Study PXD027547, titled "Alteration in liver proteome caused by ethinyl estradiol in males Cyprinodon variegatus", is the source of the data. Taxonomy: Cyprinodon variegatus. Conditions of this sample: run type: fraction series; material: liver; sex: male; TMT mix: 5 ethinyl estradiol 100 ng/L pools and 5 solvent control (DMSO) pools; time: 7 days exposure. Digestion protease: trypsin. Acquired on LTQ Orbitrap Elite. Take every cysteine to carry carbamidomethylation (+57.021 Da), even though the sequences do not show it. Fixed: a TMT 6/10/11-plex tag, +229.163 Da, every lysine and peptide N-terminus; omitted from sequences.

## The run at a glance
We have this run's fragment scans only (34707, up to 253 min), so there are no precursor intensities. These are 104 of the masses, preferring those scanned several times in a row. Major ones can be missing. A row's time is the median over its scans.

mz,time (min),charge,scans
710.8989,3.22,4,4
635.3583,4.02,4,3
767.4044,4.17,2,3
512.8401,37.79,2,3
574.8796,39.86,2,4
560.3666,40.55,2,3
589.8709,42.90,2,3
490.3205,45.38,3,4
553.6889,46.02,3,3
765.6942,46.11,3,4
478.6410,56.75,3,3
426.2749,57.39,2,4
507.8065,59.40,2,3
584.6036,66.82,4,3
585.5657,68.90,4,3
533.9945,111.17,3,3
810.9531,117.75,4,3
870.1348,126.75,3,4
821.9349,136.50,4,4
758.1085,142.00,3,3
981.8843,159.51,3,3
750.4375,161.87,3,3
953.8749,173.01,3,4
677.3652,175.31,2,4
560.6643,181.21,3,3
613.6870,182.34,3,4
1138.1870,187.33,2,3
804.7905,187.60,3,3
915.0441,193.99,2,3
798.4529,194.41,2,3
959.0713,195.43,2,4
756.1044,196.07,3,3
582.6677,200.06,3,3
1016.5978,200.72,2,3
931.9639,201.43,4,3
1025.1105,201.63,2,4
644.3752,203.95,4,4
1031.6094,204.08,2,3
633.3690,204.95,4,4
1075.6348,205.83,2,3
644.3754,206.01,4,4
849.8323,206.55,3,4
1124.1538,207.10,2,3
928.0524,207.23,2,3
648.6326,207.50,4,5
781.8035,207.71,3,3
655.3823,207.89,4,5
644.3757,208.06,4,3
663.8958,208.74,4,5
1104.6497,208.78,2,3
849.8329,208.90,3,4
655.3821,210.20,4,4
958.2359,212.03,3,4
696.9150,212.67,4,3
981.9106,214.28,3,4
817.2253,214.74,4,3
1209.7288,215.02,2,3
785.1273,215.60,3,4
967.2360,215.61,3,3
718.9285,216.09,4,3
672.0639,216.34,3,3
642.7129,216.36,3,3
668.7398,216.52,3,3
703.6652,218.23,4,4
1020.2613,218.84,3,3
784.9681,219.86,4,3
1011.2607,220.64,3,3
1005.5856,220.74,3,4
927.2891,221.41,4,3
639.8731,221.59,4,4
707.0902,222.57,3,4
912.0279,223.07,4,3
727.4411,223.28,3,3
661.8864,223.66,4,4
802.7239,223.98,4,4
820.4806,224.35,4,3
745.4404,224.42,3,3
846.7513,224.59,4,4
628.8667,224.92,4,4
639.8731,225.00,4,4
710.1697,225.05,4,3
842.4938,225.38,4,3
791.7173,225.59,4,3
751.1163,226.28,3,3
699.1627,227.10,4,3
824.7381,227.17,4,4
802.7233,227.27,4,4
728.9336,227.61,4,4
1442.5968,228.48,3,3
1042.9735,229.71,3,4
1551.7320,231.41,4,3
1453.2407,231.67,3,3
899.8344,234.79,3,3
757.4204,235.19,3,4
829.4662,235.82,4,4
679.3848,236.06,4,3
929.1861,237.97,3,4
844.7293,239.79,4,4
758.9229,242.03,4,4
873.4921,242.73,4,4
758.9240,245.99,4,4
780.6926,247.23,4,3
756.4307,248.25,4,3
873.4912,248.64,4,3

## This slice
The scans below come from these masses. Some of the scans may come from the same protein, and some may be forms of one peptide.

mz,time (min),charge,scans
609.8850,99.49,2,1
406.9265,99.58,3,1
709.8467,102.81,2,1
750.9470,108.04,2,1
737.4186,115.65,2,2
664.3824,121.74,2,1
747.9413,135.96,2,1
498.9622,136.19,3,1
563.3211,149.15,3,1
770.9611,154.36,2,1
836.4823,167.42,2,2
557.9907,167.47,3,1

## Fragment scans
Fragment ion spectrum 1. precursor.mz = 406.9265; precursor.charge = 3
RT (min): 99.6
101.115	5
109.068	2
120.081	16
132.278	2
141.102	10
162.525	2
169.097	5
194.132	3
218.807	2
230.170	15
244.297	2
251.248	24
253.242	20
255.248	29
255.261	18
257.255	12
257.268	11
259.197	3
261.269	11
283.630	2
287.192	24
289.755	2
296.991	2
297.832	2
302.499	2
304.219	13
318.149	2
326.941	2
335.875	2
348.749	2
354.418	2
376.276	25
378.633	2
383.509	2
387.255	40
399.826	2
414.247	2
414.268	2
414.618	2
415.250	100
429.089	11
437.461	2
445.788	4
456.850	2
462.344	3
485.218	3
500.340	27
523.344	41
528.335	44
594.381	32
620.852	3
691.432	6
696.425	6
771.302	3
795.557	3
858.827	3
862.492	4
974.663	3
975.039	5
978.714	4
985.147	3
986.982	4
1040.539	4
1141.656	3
Top hit: GQLPAFK
How sure: 0.99
Protein: Glutathione S-transferase rho (A0A3Q2E7J5)
Fragment annotation: 120.081 is immonium F, 141.102 is internal PA-CO, 169.097 is internal PA, 230.170 is intact tag, 259.197 is a_1, 287.192 is b_1, 376.276 is y_1, 387.255 is a_2, 415.250 is b_2, 500.340 is a_3, 523.344 is y_2, 528.335 is b_3, 594.381 is y_3, 691.432 is y_4, 696.425 is b_5

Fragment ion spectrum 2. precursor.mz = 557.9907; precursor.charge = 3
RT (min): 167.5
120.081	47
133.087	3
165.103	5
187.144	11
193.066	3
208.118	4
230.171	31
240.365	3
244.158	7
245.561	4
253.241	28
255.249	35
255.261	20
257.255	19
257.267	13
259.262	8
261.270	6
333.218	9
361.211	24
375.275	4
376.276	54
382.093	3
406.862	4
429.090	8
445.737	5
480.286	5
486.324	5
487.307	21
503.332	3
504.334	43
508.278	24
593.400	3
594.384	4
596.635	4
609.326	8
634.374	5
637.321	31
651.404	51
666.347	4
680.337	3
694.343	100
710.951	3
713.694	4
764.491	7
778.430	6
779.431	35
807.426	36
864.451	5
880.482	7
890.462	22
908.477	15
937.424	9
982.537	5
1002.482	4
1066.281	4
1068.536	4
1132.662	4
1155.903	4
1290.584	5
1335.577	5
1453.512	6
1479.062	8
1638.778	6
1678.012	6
Top hit: MFEGLTLFQK
How sure: 0.99
Protein: Glutathione S-transferase rho (A0A3Q2E7J5)
Fragment annotation: 120.081 is immonium F, 230.171 is intact tag, 244.158 is y_2-NH3 2+, 333.218 is a_1, 361.211 is b_1, 376.276 is y_1, 480.286 is a_2, 486.324 is y_2-H2O, 487.307 is y_2-NH3, 504.334 is y_2, 508.278 is b_2, 609.326 is a_3, 634.374 is y_3-NH3, 637.321 is b_3, 651.404 is y_3, 666.347 is a_4, 694.343 is b_4, 764.491 is y_4, 779.431 is a_5, 807.426 is b_5, 880.482 is a_6, 890.462 is b_6-H2O, 908.477 is b_6

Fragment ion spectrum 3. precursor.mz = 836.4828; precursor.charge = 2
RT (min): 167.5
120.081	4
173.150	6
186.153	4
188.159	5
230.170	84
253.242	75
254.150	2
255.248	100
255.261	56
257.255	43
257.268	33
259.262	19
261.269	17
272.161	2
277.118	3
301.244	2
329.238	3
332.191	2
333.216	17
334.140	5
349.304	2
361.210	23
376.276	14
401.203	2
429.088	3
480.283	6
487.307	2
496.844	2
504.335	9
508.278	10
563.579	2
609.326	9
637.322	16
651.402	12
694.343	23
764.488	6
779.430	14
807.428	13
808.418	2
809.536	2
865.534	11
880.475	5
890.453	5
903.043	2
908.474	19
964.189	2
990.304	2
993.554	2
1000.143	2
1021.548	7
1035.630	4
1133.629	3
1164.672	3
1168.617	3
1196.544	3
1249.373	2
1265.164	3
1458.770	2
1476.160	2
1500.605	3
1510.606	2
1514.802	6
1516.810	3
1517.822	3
The same neutral mass as scan 2, at another charge and at about the same time. Recurring here: scan 2's b_3, b_4, b_5, b_6, y_1, y_2, y_3 and y_4.
Top hit: MFEGLTLFQK
How sure: 0.99
Protein: Glutathione S-transferase rho (A0A3Q2E7J5)
Fragment annotation: 120.081 is immonium F, 230.170 is intact tag, 254.150 is internal GLT-H2O, 272.161 is internal GLT, 333.216 is a_1, 334.140 is internal FEG, 361.210 is b_1, 376.276 is y_1, 401.203 is internal EGLT, 480.283 is a_2, 487.307 is y_2-NH3, 504.335 is y_2, 508.278 is b_2, 609.326 is a_3, 637.322 is b_3, 651.402 is y_3, 694.343 is b_4, 764.488 is y_4, 779.430 is a_5, 807.428 is b_5, 865.534 is y_5, 880.475 is a_6, 890.453 is b_6-H2O, 908.474 is b_6, 1021.548 is b_7, 1035.630 is y_7, 1164.672 is y_8, 1168.617 is b_8

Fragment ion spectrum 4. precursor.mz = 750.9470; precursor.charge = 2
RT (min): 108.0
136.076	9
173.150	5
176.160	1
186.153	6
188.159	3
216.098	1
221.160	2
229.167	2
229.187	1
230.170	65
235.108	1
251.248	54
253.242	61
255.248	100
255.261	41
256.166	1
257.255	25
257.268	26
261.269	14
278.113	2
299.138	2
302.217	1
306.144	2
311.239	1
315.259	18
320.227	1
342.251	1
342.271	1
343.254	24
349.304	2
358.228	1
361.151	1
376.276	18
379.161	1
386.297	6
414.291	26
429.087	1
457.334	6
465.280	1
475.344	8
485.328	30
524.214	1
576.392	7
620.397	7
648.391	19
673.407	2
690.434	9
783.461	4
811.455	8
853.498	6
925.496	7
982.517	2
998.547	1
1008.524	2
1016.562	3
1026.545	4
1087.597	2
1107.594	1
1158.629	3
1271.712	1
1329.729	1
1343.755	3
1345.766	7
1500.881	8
Top hit: LAAYYNTVK
How sure: 0.99
Protein: Glutathione S-transferase rho (A0A3Q2E7J5)
Fragment annotation: 136.076 is immonium Y, 230.170 is intact tag, 306.144 is internal AAY, 315.259 is a_1, 343.254 is b_1, 361.151 is internal YNT-H2O, 376.276 is y_1, 379.161 is internal YNT, 386.297 is a_2, 414.291 is b_2, 457.334 is a_3, 475.344 is y_2, 485.328 is b_3, 576.392 is y_3, 620.397 is a_4, 648.391 is b_4, 673.407 is y_4-NH3, 690.434 is y_4, 783.461 is a_5, 811.455 is b_5, 853.498 is y_5, 925.496 is b_6, 998.547 is y_6-H2O, 1016.562 is y_6, 1026.545 is b_7, 1087.597 is y_7, 1107.594 is b_8-H2O, 1158.629 is y_8, 1500.881 is parent

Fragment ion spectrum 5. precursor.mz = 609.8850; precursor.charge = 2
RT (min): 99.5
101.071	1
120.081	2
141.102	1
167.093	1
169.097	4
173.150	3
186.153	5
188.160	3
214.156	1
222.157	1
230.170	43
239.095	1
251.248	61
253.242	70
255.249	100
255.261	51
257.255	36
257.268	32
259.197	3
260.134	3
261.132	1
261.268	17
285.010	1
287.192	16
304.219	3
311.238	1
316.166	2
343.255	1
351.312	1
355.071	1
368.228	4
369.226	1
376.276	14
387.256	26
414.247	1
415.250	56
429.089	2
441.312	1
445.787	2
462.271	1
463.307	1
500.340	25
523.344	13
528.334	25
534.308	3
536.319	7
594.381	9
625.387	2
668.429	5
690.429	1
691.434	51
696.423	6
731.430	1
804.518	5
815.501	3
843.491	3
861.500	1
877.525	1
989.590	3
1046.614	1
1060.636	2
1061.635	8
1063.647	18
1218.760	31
The same neutral mass as scan 1, at another charge and at about the same time. Shared peaks include scan 1's b_1, b_2, b_3, b_5, y_1, y_2, y_3 and y_4.
Top hit: GQLPAFK
How sure: 0.99
Protein: Glutathione S-transferase rho (A0A3Q2E7J5)
Fragment annotation: 101.071 is immonium Q, 120.081 is immonium F, 230.170 is intact tag, 259.197 is a_1, 287.192 is b_1, 316.166 is internal PAF, 376.276 is y_1, 387.256 is a_2, 415.250 is b_2, 500.340 is a_3, 523.344 is y_2, 528.334 is b_3, 594.381 is y_3, 625.387 is b_4, 668.429 is a_5, 691.434 is y_4, 696.423 is b_5, 804.518 is y_5, 815.501 is a_6, 843.491 is b_6, 1218.760 is parent

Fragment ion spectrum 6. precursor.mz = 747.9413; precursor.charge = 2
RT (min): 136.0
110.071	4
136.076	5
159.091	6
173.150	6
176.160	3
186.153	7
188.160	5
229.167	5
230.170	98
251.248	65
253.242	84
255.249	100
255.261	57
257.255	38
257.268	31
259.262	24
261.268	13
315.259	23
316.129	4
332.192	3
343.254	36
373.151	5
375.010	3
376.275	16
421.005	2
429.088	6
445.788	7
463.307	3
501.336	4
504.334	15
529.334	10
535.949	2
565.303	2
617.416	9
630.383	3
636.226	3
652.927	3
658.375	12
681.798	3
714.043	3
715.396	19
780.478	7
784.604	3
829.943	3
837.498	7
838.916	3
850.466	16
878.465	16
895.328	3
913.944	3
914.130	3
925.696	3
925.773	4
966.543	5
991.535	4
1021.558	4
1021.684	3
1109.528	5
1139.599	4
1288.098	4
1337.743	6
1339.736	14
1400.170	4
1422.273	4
Top hit: LWEGYLQK
How sure: 0.99
Protein: Glutathione S-transferase rho (A0A3Q2E7J5)
Fragment annotation: 136.076 is immonium Y, 159.091 is immonium W, 230.170 is intact tag, 315.259 is a_1, 343.254 is b_1, 373.151 is internal WEG, 376.275 is y_1, 501.336 is a_2, 504.334 is y_2, 529.334 is b_2, 617.416 is y_3, 630.383 is a_3, 658.375 is b_3, 715.396 is b_4, 780.478 is y_4, 837.498 is y_5, 850.466 is a_5, 878.465 is b_5, 966.543 is y_6, 991.535 is b_6

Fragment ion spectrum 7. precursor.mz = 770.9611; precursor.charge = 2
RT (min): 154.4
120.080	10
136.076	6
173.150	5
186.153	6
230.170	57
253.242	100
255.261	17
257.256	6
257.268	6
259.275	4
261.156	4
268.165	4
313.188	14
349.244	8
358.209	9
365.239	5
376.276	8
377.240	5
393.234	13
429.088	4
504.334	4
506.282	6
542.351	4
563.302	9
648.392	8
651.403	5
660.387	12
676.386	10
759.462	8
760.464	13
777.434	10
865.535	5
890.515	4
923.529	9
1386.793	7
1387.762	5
Compared with scan 2, this peptide measures about 131.04 Da lighter. Recurring here: scan 2's y_1, y_2 and y_3. Moved by the same mass: scan 2's b_2 to 377.240 (b_1 here), b_3 to 506.282 (b_2 here), b_4 to 563.302 (b_3 here), b_5 to 676.386 (b_4 here), b_6 to 777.434 (b_5 here).
Top hit: FEGLTLFQK
How sure: 0.99
Protein: Glutathione S-transferase rho (A0A3Q2E7J5)
Fragment annotation: 120.080 is immonium F, 230.170 is intact tag, 349.244 is a_1, 376.276 is y_1, 377.240 is b_1, 504.334 is y_2, 506.282 is b_2, 563.302 is b_3, 648.392 is a_4, 651.403 is y_3, 676.386 is b_4, 777.434 is b_5, 865.535 is y_5, 890.515 is b_6

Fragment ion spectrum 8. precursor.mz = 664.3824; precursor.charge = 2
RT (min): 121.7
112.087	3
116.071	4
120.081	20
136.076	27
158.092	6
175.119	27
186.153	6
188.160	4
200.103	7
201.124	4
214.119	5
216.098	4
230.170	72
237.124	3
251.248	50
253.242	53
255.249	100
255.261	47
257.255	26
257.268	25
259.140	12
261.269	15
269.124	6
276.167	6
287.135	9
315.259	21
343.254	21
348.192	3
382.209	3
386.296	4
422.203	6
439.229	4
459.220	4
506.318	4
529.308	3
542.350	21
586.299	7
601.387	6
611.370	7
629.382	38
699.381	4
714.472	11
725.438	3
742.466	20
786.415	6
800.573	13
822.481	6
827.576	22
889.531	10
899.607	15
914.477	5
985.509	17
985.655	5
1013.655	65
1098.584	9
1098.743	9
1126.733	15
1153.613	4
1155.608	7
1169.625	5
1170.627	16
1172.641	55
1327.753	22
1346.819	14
Top hit: LAQSLFYTR
How sure: 0.99
Protein: Glutathione S-transferase rho (A0A3Q2E7J5)
Fragment annotation: 112.087 is immonium R-NH3, 120.081 is immonium F, 136.076 is immonium Y, 158.092 is y_1-NH3, 175.119 is y_1, 230.170 is intact tag, 259.140 is y_2-NH3, 269.124 is internal AQS-H2O, 276.167 is y_2, 287.135 is internal AQS, 315.259 is a_1, 343.254 is b_1, 348.192 is internal SLF, 386.296 is a_2, 422.203 is y_3-NH3, 439.229 is y_3, 542.350 is b_3, 586.299 is y_4, 601.387 is a_4, 611.370 is b_4-H2O, 629.382 is b_4, 699.381 is y_5, 714.472 is a_5, 725.438 is b_5-NH3, 742.466 is b_5, 786.415 is y_6, 889.531 is b_6, 914.477 is y_7, 985.509 is y_8, 1327.753 is parent

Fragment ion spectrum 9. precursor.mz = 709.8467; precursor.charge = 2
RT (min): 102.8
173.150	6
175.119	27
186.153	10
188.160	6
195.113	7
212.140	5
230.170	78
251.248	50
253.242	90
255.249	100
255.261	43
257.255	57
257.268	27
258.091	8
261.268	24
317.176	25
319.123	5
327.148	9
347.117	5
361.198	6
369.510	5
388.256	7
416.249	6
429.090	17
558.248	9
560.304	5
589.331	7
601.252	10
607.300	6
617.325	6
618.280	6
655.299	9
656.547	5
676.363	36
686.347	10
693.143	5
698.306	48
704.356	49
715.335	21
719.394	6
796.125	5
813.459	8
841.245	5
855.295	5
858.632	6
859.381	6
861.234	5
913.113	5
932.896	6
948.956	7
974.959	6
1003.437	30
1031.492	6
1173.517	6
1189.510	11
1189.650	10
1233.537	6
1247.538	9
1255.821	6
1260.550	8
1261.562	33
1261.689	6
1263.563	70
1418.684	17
Top hit: WGSGSPPCWR
How sure: 0.99
Protein: Glutathione S-transferase rho (A0A3Q2E7J5)
Fragment annotation: 175.119 is y_1, 230.170 is intact tag, 361.198 is y_2, 388.256 is a_1, 416.249 is b_1, 560.304 is b_3, 589.331 is a_4, 601.252 is y_4-NH3, 617.325 is b_4, 618.280 is y_4, 676.363 is a_5, 686.347 is b_5-H2O, 698.306 is y_5-NH3, 704.356 is b_5, 715.335 is y_5, 859.381 is y_7, 1003.437 is y_9, 1418.684 is parent

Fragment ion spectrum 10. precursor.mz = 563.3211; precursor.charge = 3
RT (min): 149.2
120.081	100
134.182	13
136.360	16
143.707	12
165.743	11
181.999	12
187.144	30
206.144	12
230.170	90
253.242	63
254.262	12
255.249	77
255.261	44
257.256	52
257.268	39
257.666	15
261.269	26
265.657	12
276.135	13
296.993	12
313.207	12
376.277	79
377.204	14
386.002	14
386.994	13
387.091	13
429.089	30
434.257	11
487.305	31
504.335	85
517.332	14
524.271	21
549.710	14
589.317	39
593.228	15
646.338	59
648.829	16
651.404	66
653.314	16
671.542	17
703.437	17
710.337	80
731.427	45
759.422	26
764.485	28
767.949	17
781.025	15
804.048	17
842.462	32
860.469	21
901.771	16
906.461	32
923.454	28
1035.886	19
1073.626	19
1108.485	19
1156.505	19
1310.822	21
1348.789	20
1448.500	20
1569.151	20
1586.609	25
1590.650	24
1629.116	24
Relative to scan 3, this peptide measures about 15.99 Da heavier. The peaks in common include scan 3's y_1, y_2, y_3 and y_4. Shifted by that mass: scan 3's b_1 to 377.204, b_2 to 524.271, b_3 to 653.314, b_4 to 710.337.
Top hit: M(+15.99)FEGLTLFQK
How sure: 0.99
Protein: Glutathione S-transferase rho (A0A3Q2E7J5)
Fragment annotation: 120.081 is immonium F, 230.170 is intact tag, 376.277 is y_1, 377.204 is b_1, 487.305 is y_2-NH3, 504.335 is y_2, 524.271 is b_2, 589.317 is b_3-CH4SO, 646.338 is b_4-CH4SO, 651.404 is y_3, 653.314 is b_3, 710.337 is b_4, 759.422 is b_5-CH4SO, 764.485 is y_4, 860.469 is b_6-CH4SO, 906.461 is b_6-H2O

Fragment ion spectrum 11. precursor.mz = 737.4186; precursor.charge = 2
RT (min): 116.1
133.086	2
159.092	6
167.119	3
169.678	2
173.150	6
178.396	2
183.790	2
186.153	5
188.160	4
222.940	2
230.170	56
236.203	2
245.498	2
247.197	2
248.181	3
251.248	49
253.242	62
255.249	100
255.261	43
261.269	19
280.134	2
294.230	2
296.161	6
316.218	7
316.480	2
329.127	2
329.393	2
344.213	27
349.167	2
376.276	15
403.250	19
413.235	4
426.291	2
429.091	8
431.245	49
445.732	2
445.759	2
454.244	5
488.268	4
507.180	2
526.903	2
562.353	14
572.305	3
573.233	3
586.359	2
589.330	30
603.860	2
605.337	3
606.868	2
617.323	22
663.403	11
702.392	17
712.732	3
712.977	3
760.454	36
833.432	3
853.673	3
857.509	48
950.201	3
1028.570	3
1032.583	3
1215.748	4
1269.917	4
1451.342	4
Top hit: NSWPPTWK
How sure: 0.99
Protein: Glutathione S-transferase rho (A0A3Q2E7J5)
Fragment annotation: 159.092 is immonium W, 230.170 is intact tag, 296.161 is internal PPT, 316.218 is a_1, 344.213 is b_1, 376.276 is y_1, 403.250 is a_2, 413.235 is b_2-H2O, 431.245 is b_2, 562.353 is y_2, 589.330 is a_3, 617.323 is b_3, 663.403 is y_3, 760.454 is y_4, 857.509 is y_5

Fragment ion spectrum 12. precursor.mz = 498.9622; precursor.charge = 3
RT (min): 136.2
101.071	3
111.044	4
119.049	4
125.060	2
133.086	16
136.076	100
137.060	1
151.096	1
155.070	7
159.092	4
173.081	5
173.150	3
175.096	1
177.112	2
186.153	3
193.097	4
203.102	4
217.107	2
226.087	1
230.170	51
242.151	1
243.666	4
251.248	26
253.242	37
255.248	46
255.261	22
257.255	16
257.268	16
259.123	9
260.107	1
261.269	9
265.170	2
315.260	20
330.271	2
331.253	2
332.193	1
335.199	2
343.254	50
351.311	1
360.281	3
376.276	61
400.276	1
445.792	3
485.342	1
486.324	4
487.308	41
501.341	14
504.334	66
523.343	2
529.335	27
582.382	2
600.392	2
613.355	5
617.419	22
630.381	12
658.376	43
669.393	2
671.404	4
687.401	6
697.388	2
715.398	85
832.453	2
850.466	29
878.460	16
The same neutral mass as scan 6, at another charge and at about the same time. The peaks in common include scan 6's b_1, b_2, b_3, b_4, b_5, y_1, y_2 and y_3.
Top hit: LWEGYLQK
How sure: 0.99
Protein: Glutathione S-transferase rho (A0A3Q2E7J5)
Fragment annotation: 101.071 is immonium Q, 136.076 is immonium Y, 159.092 is immonium W, 230.170 is intact tag, 242.151 is internal LQ, 315.260 is a_1, 343.254 is b_1, 376.276 is y_1, 486.324 is y_2-H2O, 487.308 is y_2-NH3, 501.341 is a_2, 504.334 is y_2, 529.335 is b_2, 600.392 is y_3-NH3, 617.419 is y_3, 630.381 is a_3, 658.376 is b_3, 687.401 is a_4, 697.388 is b_4-H2O, 715.398 is b_4, 850.466 is a_5, 878.460 is b_5

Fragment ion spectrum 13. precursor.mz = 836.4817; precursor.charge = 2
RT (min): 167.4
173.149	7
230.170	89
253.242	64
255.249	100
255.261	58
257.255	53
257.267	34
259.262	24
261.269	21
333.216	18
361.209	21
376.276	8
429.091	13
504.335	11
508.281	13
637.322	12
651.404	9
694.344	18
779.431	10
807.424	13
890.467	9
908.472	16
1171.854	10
The same neutral mass as scan 2, at another charge and at about the same time. Recurring here: that scan's b_2, b_3, b_4, b_5, b_6, y_1, y_2 and y_3.
Top hit: MFEGLTLFQK
How sure: 0.99
Protein: Glutathione S-transferase rho (A0A3Q2E7J5)
Fragment annotation: 230.170 is intact tag, 333.216 is a_1, 361.209 is b_1, 376.276 is y_1, 504.335 is y_2, 508.281 is b_2, 637.322 is b_3, 651.404 is y_3, 694.344 is b_4, 779.431 is a_5, 807.424 is b_5, 890.467 is b_6-H2O, 908.472 is b_6

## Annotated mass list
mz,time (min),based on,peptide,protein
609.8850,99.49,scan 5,GQLPAFK,Glutathione S-transferase rho (A0A3Q2E7J5)
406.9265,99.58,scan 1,GQLPAFK,Glutathione S-transferase rho (A0A3Q2E7J5)
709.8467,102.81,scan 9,WGSGSPPCWR,Glutathione S-transferase rho (A0A3Q2E7J5)
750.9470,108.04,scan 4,LAAYYNTVK,Glutathione S-transferase rho (A0A3Q2E7J5)
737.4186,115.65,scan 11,NSWPPTWK,Glutathione S-transferase rho (A0A3Q2E7J5)
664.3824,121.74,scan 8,LAQSLFYTR,Glutathione S-transferase rho (A0A3Q2E7J5)
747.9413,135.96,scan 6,LWEGYLQK,Glutathione S-transferase rho (A0A3Q2E7J5)
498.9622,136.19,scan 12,LWEGYLQK,Glutathione S-transferase rho (A0A3Q2E7J5)
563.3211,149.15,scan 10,M(+15.99)FEGLTLFQK,Glutathione S-transferase rho (A0A3Q2E7J5)
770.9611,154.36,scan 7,FEGLTLFQK,Glutathione S-transferase rho (A0A3Q2E7J5)
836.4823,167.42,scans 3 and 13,MFEGLTLFQK,Glutathione S-transferase rho (A0A3Q2E7J5)
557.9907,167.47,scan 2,MFEGLTLFQK,Glutathione S-transferase rho (A0A3Q2E7J5)

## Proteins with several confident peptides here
- Scans 1, 2, 3, 4, 5, 6, 7, 8, 9, 10, 11, 12 and 13: 8 peptides of Glutathione S-transferase rho (A0A3Q2E7J5). These scans cover residues 54-63, 100-106, 148-166, 191-198, 235-243 and 250-257 of its 268 residues.